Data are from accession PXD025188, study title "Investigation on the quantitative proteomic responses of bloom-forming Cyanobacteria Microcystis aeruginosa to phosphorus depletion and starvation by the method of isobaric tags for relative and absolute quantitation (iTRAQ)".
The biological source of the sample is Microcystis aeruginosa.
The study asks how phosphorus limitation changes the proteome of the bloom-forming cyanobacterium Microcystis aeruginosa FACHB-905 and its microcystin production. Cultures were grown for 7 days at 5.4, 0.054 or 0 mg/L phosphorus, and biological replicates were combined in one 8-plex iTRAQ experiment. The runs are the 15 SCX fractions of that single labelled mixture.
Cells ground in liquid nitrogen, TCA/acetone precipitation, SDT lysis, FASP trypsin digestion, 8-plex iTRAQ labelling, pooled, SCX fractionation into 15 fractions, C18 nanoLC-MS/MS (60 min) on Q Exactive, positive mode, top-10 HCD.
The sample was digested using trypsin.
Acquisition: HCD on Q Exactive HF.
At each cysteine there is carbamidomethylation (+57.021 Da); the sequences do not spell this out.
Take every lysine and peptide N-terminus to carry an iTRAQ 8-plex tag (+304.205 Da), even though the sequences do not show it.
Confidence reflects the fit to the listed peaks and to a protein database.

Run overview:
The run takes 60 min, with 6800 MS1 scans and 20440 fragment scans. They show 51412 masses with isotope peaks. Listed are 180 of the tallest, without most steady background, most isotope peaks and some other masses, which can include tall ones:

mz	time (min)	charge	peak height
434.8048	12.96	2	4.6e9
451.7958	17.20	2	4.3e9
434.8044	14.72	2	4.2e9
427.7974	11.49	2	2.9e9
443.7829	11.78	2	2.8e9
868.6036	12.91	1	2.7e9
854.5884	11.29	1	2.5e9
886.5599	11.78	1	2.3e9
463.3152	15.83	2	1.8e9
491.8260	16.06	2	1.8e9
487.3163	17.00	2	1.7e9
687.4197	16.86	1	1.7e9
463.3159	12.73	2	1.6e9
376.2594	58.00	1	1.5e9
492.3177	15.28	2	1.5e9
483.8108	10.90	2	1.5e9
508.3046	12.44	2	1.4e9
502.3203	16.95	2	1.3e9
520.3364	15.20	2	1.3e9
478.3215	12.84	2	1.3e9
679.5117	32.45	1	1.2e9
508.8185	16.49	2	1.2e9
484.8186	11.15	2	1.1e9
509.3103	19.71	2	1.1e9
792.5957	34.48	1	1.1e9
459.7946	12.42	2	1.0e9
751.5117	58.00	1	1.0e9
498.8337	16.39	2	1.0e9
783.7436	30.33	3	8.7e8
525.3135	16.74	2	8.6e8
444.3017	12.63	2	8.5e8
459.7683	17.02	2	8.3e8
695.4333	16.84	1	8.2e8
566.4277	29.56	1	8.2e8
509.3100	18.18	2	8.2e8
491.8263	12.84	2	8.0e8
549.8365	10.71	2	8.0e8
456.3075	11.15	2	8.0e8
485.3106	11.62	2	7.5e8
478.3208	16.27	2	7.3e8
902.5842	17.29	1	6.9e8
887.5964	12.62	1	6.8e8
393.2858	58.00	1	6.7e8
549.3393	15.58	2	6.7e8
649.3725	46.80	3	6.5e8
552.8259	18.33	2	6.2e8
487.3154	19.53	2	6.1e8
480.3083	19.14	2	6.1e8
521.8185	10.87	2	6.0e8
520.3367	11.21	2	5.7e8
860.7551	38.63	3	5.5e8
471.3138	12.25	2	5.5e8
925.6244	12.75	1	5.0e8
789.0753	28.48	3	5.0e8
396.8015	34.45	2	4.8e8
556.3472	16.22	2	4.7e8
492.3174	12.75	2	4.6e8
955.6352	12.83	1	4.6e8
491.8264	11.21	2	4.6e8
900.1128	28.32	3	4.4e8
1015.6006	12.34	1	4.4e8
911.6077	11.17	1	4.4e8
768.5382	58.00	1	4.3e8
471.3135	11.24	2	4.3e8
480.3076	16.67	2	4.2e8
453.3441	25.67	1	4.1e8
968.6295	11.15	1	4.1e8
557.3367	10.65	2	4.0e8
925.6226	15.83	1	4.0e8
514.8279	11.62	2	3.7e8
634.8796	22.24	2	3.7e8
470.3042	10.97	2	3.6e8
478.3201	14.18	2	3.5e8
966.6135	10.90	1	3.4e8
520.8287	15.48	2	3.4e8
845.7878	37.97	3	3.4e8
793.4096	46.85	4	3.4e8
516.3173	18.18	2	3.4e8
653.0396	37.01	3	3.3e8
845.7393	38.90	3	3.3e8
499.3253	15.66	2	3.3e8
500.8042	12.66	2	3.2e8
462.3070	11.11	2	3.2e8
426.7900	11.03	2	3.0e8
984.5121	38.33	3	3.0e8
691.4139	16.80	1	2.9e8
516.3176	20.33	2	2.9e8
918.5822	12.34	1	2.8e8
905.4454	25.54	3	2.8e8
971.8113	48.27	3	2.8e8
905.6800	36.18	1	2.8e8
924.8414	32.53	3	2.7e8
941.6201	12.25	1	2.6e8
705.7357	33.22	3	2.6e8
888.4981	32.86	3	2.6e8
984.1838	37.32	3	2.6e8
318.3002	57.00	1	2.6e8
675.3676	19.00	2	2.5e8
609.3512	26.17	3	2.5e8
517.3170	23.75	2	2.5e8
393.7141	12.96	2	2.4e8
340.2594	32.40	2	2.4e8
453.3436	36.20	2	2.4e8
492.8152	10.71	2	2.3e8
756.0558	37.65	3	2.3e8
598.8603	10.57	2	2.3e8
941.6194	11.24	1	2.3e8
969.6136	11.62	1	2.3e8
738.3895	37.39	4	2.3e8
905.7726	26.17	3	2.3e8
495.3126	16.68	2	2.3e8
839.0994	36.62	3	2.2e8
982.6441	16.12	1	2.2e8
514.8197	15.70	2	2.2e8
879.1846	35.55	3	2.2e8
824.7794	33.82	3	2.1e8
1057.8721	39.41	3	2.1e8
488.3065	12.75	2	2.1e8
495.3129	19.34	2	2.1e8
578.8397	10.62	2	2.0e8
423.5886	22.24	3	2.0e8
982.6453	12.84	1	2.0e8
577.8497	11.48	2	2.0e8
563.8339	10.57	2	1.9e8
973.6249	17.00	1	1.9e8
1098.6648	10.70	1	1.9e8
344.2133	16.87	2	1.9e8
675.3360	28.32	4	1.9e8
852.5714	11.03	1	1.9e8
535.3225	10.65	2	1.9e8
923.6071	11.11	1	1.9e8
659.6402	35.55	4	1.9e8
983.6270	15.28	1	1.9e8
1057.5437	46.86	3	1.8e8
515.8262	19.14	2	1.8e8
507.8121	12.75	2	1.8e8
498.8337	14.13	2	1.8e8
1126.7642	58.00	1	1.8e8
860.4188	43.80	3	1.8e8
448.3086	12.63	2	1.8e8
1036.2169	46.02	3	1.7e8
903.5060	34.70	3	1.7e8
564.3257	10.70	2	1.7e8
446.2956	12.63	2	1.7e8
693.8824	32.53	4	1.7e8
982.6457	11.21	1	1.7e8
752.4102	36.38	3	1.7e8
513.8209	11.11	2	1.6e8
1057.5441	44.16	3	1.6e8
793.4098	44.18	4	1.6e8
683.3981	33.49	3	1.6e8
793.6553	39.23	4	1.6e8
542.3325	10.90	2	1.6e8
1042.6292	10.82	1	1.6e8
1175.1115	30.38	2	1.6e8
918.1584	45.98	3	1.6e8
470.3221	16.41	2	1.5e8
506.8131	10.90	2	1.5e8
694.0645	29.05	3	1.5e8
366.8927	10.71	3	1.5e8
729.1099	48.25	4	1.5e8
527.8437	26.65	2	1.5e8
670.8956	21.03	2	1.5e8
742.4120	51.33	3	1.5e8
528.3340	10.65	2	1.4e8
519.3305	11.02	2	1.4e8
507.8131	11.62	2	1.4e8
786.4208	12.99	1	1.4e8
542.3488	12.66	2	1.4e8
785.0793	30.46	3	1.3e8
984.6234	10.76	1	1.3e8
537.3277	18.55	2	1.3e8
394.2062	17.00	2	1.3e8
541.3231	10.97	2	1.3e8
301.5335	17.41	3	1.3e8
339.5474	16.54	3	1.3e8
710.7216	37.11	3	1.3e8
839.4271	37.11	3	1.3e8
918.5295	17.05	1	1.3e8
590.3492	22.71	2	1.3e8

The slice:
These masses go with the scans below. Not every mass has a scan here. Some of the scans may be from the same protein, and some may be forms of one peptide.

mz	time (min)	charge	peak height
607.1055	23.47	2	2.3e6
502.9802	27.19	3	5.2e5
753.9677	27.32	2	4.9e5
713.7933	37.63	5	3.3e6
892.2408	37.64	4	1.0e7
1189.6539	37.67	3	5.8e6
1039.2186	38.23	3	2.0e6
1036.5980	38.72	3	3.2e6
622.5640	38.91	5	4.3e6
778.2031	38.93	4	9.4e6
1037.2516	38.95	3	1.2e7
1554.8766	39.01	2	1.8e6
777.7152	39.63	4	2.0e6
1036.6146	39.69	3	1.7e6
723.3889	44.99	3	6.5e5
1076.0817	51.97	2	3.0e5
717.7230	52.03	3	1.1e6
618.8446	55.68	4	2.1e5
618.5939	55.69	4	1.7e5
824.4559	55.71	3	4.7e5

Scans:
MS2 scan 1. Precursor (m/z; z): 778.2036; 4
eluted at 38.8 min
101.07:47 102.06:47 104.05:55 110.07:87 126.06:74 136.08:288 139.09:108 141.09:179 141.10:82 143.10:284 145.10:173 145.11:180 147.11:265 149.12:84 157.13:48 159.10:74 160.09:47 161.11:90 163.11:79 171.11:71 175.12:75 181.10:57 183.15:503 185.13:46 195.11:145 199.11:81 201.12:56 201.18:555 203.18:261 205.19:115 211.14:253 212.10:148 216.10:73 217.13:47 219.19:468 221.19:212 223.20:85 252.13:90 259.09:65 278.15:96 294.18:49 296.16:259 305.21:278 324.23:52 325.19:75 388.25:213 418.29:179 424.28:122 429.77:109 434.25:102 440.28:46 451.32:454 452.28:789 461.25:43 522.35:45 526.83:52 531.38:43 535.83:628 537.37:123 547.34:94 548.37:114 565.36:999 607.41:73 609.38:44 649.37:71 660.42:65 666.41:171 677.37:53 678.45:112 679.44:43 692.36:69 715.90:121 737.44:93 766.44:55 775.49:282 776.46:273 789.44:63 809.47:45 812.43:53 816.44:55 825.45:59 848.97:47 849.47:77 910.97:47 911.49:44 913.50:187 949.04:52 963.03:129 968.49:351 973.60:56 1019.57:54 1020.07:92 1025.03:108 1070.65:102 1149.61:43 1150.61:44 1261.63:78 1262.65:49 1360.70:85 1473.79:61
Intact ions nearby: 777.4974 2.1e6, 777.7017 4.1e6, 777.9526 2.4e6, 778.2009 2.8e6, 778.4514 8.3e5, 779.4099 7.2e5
Ion assignments:
451.32 → y1
678.45 → y3
775.49 → y4
388.25 → y4^2
973.60 → y6
1070.65 → y7
535.83 → y7^2
452.28 → b1
565.36 → b2
776.46 → b4
1149.61 → b7
848.97 → b9^2
913.50 → b10^2
963.03 → b11^2
1019.57 → b12^2
429.77 → y5-H2O^2
526.83 → y7-H2O^2
424.28 → a1
537.37 → a2
278.15 → int(PPT-H2O)
296.16 → int(PPT)
325.19 → int(IPN)
102.06 → imm E
1020.07 → b12^2+i
1150.61 → b7+i
First choice: FIPNPFEKDEVIPPTPLNK isolated at M+2
Assignment confidence: 99%
Protein: McnC protein (mcnC, B0JJW9)

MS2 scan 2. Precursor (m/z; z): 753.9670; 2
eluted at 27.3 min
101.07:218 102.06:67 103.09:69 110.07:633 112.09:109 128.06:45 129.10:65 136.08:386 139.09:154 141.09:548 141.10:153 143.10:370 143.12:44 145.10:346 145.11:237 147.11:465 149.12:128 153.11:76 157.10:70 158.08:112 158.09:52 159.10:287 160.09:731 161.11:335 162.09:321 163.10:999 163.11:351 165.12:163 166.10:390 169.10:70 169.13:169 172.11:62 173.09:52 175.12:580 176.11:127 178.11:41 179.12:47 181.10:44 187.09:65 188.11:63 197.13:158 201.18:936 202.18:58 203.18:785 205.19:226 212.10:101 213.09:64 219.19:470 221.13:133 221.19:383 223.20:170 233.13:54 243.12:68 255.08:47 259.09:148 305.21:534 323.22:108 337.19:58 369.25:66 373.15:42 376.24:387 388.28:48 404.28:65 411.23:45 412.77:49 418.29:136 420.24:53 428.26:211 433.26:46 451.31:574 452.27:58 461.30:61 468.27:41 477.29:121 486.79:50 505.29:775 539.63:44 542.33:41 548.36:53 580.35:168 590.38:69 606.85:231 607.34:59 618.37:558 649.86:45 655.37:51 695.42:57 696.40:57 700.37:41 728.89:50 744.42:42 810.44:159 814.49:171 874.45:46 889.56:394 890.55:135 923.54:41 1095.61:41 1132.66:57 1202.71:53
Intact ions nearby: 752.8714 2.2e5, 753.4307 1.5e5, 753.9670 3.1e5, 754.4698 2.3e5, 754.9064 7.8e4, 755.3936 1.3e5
Ion assignments:
451.31 → y1
580.35 → y2
889.56 → y5
376.24 → b1
505.29 → b2
618.37 → b3
814.49 → b5
477.29 → a2
590.38 → a3
102.06 → imm E
305.21 → tag ion
First choice: AEIPVIEK
Assignment confidence: 98%
Protein: Uncharacterized protein (MAE_19010, B0JWP3)

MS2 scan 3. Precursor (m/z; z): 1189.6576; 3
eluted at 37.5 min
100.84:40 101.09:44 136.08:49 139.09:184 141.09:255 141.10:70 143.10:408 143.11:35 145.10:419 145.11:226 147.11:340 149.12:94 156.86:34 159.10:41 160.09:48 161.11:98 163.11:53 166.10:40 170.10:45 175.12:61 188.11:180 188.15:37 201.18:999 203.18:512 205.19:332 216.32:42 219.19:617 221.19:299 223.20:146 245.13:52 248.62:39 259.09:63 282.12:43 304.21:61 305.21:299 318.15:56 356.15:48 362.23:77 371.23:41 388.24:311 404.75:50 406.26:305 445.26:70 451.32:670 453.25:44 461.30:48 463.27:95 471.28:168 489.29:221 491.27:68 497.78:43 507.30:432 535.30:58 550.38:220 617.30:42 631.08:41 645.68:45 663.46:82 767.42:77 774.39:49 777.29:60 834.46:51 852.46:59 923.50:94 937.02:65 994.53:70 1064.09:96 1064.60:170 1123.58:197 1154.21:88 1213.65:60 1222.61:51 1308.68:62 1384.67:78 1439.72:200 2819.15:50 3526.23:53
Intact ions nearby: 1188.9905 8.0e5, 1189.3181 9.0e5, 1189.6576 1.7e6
Ion assignments:
451.32 → y1
550.38 → y2
663.46 → y3
1213.65 → y7
406.26 → b1
507.30 → b2
923.50 → b6
1123.58 → b8
388.24 → y4-NH3^2
489.29 → b2-H2O
834.46 → b5-H2O
777.29 → int(PEEYEE)
136.08 → imm Y
305.21 → tag ion
First choice: TTPFTAAEIASEGIKPEEYEEIVK isolated at M+2
Assignment confidence: 90%
Protein: Phosphoribosylformylglycinamidine synthase subunit PurL (purL, B0JV28)

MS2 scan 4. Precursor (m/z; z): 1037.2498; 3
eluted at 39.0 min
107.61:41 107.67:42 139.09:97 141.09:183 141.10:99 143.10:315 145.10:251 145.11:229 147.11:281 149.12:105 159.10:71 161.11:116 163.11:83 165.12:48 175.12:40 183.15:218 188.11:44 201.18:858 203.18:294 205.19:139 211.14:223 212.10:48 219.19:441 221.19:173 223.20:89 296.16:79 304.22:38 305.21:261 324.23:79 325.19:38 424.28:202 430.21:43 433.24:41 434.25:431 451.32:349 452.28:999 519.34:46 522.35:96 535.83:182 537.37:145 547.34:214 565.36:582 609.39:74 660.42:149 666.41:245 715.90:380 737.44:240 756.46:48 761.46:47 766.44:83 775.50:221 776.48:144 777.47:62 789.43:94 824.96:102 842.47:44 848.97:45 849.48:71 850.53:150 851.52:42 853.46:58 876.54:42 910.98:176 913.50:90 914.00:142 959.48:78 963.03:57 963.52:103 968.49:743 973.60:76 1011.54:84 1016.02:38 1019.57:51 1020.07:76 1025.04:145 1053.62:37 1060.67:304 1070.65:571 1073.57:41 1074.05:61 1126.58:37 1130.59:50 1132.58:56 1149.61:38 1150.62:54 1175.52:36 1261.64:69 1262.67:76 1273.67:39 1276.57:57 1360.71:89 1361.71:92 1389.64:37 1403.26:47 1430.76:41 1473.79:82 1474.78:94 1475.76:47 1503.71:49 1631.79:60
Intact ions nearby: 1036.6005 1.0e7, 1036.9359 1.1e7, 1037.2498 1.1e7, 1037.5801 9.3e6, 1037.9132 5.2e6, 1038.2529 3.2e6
Ion assignments:
451.32 → y1
775.50 → y4
876.54 → y5
973.60 → y6
1070.65 → y7
535.83 → y7^2
452.28 → b1
565.36 → b2
1150.62 → b7
849.48 → b9^2
914.00 → b10^2
963.52 → b11^2
1020.07 → b12^2
1053.62 → y7-NH3
1132.58 → b7-H2O
424.28 → a1
537.37 → a2
296.16 → int(PPT)
325.19 → int(PLN)
305.21 → tag ion
First choice: FIPN(deam)PFEKDEVIPPTPLNK isolated at M+1
Assignment confidence: 90%
Protein: McnC protein (mcnC, B0JJW9)

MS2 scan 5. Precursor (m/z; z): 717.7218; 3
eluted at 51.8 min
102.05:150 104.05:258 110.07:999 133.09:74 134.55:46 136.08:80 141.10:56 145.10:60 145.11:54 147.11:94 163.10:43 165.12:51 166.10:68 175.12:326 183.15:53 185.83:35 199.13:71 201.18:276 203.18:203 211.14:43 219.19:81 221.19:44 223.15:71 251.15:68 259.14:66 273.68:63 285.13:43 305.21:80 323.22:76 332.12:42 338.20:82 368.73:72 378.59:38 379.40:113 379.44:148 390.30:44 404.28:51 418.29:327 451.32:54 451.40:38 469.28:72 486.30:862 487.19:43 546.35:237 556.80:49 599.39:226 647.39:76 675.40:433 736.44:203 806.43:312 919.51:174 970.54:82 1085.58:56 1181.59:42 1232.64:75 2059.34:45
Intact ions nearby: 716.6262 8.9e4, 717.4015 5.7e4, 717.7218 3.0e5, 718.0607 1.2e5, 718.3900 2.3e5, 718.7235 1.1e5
Ion assignments:
175.12 → y1
486.30 → y4
599.39 → y5
736.44 → y6
368.73 → y6^2
970.54 → y8
1085.58 → y9
1232.64 → y10
418.29 → b1
546.35 → b2
675.40 → b3
806.43 → b4
919.51 → b5
259.14 → y2-NH3
469.28 → y4-NH3
390.30 → a1
183.15 → int(IP-CO)
211.14 → int(IP)
223.15 → int(HI-CO)
251.15 → int(HI)
285.13 → int(FH)
487.19 → int(DSFH)
102.05 → imm E
104.05 → imm M
110.07 → imm H
305.21 → tag ion
First choice: LQEMIFDSFHIPLTR
Assignment confidence: 99%
Protein: ATP synthase F0 subunit B (MAE_06805, B3DF87)

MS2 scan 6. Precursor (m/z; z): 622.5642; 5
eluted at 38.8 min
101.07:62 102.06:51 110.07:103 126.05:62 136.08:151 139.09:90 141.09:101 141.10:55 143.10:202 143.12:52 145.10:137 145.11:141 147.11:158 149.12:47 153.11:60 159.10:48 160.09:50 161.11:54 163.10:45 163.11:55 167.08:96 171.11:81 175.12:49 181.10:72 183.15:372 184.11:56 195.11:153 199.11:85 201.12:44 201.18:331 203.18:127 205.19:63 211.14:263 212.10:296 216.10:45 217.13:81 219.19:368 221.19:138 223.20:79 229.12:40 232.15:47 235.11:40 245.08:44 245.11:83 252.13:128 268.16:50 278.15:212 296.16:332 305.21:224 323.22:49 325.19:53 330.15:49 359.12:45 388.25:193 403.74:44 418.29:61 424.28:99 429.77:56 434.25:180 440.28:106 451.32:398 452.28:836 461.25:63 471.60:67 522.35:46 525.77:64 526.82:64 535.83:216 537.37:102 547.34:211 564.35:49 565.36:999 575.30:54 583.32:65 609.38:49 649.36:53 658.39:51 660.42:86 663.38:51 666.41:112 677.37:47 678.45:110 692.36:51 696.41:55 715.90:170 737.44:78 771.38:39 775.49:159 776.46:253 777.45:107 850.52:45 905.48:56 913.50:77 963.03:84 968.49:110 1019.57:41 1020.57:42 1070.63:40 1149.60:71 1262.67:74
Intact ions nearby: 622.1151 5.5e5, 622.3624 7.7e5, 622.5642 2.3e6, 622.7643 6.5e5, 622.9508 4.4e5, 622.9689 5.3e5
Ion assignments:
451.32 → y1
678.45 → y3
775.49 → y4
388.25 → y4^2
1070.63 → y7
535.83 → y7^2
452.28 → b1
565.36 → b2
776.46 → b4
1020.57 → b6
1149.60 → b7
913.50 → b10^2
963.03 → b11^2
1019.57 → b12^2
429.77 → y5-H2O^2
526.82 → y7-H2O^2
424.28 → a1
537.37 → a2
278.15 → int(PPT-H2O)
296.16 → int(PPT)
325.19 → int(IPN)
677.37 → int(EKD)
102.06 → imm E
305.21 → tag ion
First choice: FIPNPFEKDEVIPPTPLNK isolated at M+1
Assignment confidence: 99%
Protein: McnC protein (mcnC, B0JJW9)

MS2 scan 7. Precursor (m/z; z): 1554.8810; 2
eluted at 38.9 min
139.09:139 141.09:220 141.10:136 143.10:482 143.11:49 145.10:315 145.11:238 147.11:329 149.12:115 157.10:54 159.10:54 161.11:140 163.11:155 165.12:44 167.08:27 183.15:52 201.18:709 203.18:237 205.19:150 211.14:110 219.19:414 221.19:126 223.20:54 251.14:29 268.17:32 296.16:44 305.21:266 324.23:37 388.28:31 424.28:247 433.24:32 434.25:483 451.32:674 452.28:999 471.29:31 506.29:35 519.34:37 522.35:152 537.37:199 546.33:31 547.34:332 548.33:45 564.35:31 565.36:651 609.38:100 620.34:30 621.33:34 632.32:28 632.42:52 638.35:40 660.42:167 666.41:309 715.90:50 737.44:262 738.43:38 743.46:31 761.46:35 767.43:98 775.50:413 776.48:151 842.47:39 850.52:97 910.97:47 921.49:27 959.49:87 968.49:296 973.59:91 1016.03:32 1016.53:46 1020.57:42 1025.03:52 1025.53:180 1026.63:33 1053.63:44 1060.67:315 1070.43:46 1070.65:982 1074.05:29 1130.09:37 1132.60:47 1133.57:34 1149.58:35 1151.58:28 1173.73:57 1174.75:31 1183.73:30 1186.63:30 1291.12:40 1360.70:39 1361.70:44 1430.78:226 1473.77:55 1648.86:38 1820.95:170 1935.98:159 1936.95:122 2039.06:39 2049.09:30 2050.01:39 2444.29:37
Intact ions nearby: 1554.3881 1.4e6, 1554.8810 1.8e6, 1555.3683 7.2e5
Ion assignments:
451.32 → y1
775.50 → y4
973.59 → y6
1070.65 → y7
1183.73 → y8
452.28 → b1
565.36 → b2
776.48 → b4
1020.57 → b6
548.33 → y2-NH3
1053.63 → y7-NH3
1132.60 → b7-NH3
424.28 → a1
537.37 → a2
296.16 → int(PPT)
506.29 → int(PPTPL)
620.34 → int(PPTPLN)
921.49 → int(PFEKD)
305.21 → tag ion
First choice: FIPNPFEKDEVIPPTPLNK isolated at M+1
Assignment confidence: 85%
Other contenders: none of these 15%
Protein: McnC protein (mcnC, B0JJW9)

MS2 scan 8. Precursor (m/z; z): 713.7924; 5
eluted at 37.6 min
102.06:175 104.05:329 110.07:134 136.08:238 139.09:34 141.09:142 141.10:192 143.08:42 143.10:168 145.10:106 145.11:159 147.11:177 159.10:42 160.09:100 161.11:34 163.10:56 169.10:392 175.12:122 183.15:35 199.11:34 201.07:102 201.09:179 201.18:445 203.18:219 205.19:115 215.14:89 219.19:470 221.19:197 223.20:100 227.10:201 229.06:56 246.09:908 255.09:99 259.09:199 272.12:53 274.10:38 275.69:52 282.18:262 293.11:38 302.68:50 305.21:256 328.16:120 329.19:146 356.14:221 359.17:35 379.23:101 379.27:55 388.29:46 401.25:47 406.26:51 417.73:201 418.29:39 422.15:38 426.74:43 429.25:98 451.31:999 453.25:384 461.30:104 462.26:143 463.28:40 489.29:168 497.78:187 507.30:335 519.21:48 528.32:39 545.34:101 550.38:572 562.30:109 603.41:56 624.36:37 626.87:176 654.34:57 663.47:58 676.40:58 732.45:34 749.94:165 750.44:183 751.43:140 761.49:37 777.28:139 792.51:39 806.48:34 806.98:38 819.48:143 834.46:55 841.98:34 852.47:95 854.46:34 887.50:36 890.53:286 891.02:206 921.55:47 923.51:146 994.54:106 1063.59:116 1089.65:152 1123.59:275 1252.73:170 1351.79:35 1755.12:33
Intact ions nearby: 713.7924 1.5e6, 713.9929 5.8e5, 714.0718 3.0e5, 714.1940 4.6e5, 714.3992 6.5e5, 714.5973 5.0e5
Ion assignments:
451.31 → y1
550.38 → y2
275.69 → y2^2
663.47 → y3
792.51 → y4
921.55 → y5
406.26 → b1
507.30 → b2
751.43 → b4
852.47 → b5
923.51 → b6
994.54 → b7
1123.59 → b8
1063.59 → b15^2
489.29 → b2-H2O
834.46 → b5-H2O
272.12 → int(AAE)
274.10 → int(SEG)
356.14 → int(PEE)
422.15 → int(EEY)
519.21 → int(PEEY)
603.41 → int(GIK)
732.45 → int(EGIK)
777.28 → int(PEEYEE)
102.06 → imm E
136.08 → imm Y
305.21 → tag ion
First choice: TTPFTAAEIASEGIKPEEYEEIVK
Assignment confidence: 99%
Protein: Phosphoribosylformylglycinamidine synthase subunit PurL (purL, B0JV28)

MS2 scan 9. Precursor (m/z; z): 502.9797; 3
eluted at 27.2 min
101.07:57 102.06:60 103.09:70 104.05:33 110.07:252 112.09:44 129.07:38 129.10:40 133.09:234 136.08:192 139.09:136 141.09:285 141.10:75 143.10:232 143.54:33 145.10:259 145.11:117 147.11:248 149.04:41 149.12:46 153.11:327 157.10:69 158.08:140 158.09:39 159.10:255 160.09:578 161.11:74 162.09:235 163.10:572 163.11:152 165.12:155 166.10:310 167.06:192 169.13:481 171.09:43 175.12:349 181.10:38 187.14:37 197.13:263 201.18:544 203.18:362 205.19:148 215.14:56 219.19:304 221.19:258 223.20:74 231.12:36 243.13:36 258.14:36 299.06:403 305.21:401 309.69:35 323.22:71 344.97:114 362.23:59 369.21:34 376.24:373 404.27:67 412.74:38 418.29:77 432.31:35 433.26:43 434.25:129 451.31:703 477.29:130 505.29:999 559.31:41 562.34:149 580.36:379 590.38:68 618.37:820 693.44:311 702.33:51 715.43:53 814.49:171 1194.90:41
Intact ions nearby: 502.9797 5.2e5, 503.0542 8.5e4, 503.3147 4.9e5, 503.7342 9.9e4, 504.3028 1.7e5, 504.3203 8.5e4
The same neutral mass as scan 2, in a different charge state and at about the same time. Recurring here: scan 2's b1, b2, b3, b5, y1 and y2.
Ion assignments:
451.31 → y1
580.36 → y2
693.44 → y3
376.24 → b1
505.29 → b2
618.37 → b3
715.43 → b4
814.49 → b5
562.34 → y2-H2O
477.29 → a2
102.06 → imm E
First choice: AEIPVIEK
Assignment confidence: 99%
Protein: Uncharacterized protein (MAE_19010, B0JWP3)

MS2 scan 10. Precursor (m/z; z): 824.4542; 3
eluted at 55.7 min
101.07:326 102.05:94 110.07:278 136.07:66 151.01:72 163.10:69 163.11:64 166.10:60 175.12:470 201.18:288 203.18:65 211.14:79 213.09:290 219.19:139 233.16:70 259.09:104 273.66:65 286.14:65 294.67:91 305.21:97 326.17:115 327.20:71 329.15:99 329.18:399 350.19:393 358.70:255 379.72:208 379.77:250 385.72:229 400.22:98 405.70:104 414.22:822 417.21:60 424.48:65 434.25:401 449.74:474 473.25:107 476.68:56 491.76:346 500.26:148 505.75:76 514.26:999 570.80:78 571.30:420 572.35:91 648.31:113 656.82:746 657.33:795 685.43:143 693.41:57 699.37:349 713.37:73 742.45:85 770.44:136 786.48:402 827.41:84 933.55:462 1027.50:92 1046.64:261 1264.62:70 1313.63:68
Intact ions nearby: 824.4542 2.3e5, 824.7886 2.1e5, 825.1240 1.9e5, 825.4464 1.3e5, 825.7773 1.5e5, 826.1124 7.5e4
Ion assignments:
175.12 → y1
572.35 → y5
685.43 → y6
786.48 → y7
933.55 → y8
1046.64 → y9
434.25 → b1
571.30 → b2
699.37 → b3
350.19 → b3^2
414.22 → b4^2
449.74 → b5^2
1027.50 → b6
514.26 → b6^2
570.80 → b7^2
656.82 → b9^2
713.37 → b10^2
405.70 → b4-NH3^2
505.75 → b6-NH3^2
648.31 → b9-NH3^2
286.14 → int(LGD)
327.20 → int(IVN)
329.15 → int(QAE)
101.07 → imm Q
102.05 → imm E
110.07 → imm H
305.21 → tag ion
657.33 → b9^2+i
First choice: EHQQAELGDLLFTIVNLAR
Assignment confidence: 99%
Protein: MazG protein homolog (MAE_48990, B0JVX8)

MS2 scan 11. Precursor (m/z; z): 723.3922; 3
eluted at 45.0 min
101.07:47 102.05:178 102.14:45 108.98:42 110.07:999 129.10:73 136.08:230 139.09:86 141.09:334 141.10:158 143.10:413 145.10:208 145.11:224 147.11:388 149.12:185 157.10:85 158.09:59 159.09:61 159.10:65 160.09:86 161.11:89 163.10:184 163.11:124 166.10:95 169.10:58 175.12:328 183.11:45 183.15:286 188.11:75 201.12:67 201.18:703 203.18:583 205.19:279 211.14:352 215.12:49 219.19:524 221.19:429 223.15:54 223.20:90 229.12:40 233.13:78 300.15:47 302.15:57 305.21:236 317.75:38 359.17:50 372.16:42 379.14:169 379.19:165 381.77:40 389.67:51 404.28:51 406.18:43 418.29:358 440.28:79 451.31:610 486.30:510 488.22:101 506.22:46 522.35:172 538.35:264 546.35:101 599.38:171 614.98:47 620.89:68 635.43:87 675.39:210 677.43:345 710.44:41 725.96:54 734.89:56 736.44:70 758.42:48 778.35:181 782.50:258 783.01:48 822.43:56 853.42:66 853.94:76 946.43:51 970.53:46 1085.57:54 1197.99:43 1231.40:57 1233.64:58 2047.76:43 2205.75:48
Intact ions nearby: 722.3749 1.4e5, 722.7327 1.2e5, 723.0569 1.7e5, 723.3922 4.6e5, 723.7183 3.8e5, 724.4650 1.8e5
Ion assignments:
175.12 → y1
486.30 → y4
599.38 → y5
736.44 → y6
970.53 → y8
1085.57 → y9
418.29 → b1
546.35 → b2
675.39 → b3
822.43 → b4
158.09 → y1-NH3
372.16 → int(SFH)
101.07 → imm Q
102.05 → imm E
110.07 → imm H
First choice: LQEM(ox)IFDSFHIPLTR isolated at M+1
Assignment confidence: 99%
Protein: ATP synthase F0 subunit B (MAE_06805, B3DF87)

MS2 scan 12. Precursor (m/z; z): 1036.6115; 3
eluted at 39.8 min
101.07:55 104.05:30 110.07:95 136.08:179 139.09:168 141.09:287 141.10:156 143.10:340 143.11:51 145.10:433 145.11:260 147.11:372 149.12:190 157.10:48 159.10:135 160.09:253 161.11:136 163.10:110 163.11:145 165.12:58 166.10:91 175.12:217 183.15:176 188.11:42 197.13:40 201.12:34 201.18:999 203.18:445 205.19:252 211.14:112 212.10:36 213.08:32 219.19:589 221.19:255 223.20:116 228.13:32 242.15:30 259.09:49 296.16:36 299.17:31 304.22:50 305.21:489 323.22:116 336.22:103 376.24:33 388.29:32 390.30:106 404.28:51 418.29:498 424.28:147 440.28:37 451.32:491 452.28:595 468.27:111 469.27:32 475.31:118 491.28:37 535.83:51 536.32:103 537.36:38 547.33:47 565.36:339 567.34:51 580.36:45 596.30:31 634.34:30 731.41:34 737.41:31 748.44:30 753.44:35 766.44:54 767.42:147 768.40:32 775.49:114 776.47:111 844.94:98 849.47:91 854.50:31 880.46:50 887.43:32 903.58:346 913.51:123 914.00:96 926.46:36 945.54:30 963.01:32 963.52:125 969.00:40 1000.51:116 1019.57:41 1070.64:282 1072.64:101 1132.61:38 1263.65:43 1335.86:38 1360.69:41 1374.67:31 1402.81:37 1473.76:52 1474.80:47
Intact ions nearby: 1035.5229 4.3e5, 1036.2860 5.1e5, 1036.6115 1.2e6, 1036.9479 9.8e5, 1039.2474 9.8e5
Ion assignments:
451.32 → y1
775.49 → y4
1070.64 → y7
535.83 → y7^2
452.28 → b1
565.36 → b2
776.47 → b4
913.51 → b10^2
963.01 → b11^2
1019.57 → b12^2
1132.61 → b7-NH3
424.28 → a1
537.36 → a2
305.21 → tag ion
First choice: FIPNPFEKDEVIPPTPLNK
Assignment confidence: 85%
Other contenders: none of these 15%
Protein: McnC protein (mcnC, B0JJW9)

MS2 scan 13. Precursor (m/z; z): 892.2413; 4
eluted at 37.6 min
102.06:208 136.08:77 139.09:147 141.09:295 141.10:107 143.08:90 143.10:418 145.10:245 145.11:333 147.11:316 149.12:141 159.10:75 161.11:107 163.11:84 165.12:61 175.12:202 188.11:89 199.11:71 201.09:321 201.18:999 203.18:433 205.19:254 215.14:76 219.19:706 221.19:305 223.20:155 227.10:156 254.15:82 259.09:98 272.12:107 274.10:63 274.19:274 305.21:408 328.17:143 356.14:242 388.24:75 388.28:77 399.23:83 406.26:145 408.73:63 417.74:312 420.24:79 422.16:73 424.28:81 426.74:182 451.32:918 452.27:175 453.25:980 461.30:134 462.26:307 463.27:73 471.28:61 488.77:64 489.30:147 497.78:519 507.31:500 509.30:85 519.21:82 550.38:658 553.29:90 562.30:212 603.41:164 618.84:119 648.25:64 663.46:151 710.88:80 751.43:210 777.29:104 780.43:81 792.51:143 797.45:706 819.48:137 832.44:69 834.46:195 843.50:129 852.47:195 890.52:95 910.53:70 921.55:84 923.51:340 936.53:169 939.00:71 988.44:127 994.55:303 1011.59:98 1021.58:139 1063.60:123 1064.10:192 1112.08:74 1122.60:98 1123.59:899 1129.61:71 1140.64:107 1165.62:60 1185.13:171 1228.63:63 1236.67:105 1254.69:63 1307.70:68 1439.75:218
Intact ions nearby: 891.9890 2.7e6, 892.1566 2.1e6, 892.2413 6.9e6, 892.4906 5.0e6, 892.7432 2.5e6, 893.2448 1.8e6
Ion assignments:
451.32 → y1
550.38 → y2
663.46 → y3
792.51 → y4
921.55 → y5
1439.75 → y9
936.53 → y10^2
1021.58 → y12^2
1129.61 → y14^2
406.26 → b1
507.31 → b2
751.43 → b4
852.47 → b5
923.51 → b6
994.55 → b7
1123.59 → b8
1236.67 → b9
1307.70 → b10
1063.60 → b15^2
388.24 → y4-NH3^2
489.30 → b2-H2O
834.46 → b5-H2O
272.12 → int(AAE)
274.10 → int(SEG)
356.14 → int(PEE)
422.16 → int(EEY)
519.21 → int(PEEY)
603.41 → int(GIK)
648.25 → int(PEEYE)
777.29 → int(PEEYEE)
102.06 → imm E
136.08 → imm Y
305.21 → tag ion
1064.10 → b15^2+i
First choice: TTPFTAAEIASEGIKPEEYEEIVK isolated at M+1
Assignment confidence: 99%
Protein: Phosphoribosylformylglycinamidine synthase subunit PurL (purL, B0JV28)

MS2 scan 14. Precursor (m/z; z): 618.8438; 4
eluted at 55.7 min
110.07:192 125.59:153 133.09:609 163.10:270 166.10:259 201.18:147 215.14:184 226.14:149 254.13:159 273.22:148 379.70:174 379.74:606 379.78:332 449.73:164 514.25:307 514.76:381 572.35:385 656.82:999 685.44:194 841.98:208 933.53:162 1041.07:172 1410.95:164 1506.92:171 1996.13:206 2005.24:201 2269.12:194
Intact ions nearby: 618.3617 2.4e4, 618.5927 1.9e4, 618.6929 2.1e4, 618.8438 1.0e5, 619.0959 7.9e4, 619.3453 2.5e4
Ion assignments:
572.35 → y5
685.44 → y6
933.53 → y8
449.73 → b5^2
514.25 → b6^2
656.82 → b9^2
110.07 → imm H
514.76 → b6^2+i
First choice: EHQQAELGDLLFTIVNLAR isolated at M+1
Assignment confidence: 90%
Protein: MazG protein homolog (MAE_48990, B0JVX8)

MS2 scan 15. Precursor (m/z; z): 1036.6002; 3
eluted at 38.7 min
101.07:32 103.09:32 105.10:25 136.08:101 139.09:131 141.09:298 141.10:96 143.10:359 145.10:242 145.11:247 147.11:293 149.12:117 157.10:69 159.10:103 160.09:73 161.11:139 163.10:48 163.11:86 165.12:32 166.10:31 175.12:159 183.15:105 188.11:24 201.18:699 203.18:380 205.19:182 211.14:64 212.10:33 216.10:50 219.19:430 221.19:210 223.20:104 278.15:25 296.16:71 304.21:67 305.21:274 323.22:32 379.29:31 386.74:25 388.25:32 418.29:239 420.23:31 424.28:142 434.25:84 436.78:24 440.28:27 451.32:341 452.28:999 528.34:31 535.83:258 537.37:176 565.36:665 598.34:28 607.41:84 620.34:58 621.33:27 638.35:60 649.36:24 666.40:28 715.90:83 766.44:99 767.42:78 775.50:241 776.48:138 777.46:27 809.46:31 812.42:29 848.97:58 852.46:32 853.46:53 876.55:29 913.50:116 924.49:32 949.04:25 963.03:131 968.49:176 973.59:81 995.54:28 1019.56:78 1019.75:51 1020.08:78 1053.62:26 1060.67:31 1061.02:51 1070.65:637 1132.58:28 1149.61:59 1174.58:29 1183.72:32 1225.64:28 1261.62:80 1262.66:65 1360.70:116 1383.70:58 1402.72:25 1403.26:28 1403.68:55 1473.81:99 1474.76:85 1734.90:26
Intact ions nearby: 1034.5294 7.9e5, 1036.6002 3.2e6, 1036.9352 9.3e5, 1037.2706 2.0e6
The same precursor as scan 12. Shared peaks include scan 12's b2, b4, b10^2, b12^2, y1, y4, y7 and y7^2.
Ion assignments:
451.32 → y1
775.50 → y4
388.25 → y4^2
876.55 → y5
973.59 → y6
1070.65 → y7
535.83 → y7^2
1183.72 → y8
452.28 → b1
565.36 → b2
776.48 → b4
1149.61 → b7
848.97 → b9^2
913.50 → b10^2
963.03 → b11^2
1019.56 → b12^2
1053.62 → y7-NH3
1132.58 → b7-NH3
424.28 → a1
537.37 → a2
278.15 → int(PPT-H2O)
296.16 → int(PPT)
620.34 → int(PPTPLN)
305.21 → tag ion
First choice: FIPNPFEKDEVIPPTPLNK
Assignment confidence: 99%
Protein: McnC protein (mcnC, B0JJW9)

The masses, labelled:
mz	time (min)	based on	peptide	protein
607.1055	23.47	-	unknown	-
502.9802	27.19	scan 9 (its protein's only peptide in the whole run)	AEIPVIEK	Uncharacterized protein (B0JWP3) (rests on one peptide)
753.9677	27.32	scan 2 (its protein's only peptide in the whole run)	AEIPVIEK	Uncharacterized protein (B0JWP3) (rests on one peptide)
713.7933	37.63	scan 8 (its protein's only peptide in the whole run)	TTPFTAAEIASEGIKPEEYEEIVK	purL (rests on one peptide)
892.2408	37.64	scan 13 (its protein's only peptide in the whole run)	TTPFTAAEIASEGIKPEEYEEIVK isolated at M+1	purL (rests on one peptide)
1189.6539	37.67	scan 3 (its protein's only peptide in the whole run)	TTPFTAAEIASEGIKPEEYEEIVK isolated at M+2	purL (rests on one peptide)
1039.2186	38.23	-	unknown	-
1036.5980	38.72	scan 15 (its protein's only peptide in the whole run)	FIPNPFEKDEVIPPTPLNK	mcnC (rests on one peptide)
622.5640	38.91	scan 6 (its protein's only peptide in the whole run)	FIPNPFEKDEVIPPTPLNK isolated at M+1	mcnC (rests on one peptide)
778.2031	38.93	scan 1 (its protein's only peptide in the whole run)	FIPNPFEKDEVIPPTPLNK isolated at M+2	mcnC (rests on one peptide)
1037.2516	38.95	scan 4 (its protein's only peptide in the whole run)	FIPN(deam)PFEKDEVIPPTPLNK isolated at M+1	mcnC (rests on one peptide)
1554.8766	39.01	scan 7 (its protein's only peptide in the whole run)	FIPNPFEKDEVIPPTPLNK isolated at M+1	mcnC (rests on one peptide)
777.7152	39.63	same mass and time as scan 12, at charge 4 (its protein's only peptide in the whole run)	FIPNPFEKDEVIPPTPLNK	mcnC (rests on one peptide)
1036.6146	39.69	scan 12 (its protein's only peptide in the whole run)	FIPNPFEKDEVIPPTPLNK	mcnC (rests on one peptide)
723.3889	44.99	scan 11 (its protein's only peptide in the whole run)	LQEM(ox)IFDSFHIPLTR isolated at M+1	ATP synthase F0 subunit B (B3DF87) (rests on one peptide)
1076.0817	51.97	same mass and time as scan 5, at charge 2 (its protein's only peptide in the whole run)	LQEMIFDSFHIPLTR	ATP synthase F0 subunit B (B3DF87) (rests on one peptide)
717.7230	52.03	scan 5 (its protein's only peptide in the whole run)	LQEMIFDSFHIPLTR	ATP synthase F0 subunit B (B3DF87) (rests on one peptide)
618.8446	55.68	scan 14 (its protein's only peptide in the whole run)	EHQQAELGDLLFTIVNLAR isolated at M+1	MazG protein homolog (B0JVX8) (rests on one peptide)
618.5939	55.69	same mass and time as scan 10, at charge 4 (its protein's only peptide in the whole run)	EHQQAELGDLLFTIVNLAR	MazG protein homolog (B0JVX8) (rests on one peptide)
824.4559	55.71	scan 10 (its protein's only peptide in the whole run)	EHQQAELGDLLFTIVNLAR	MazG protein homolog (B0JVX8) (rests on one peptide)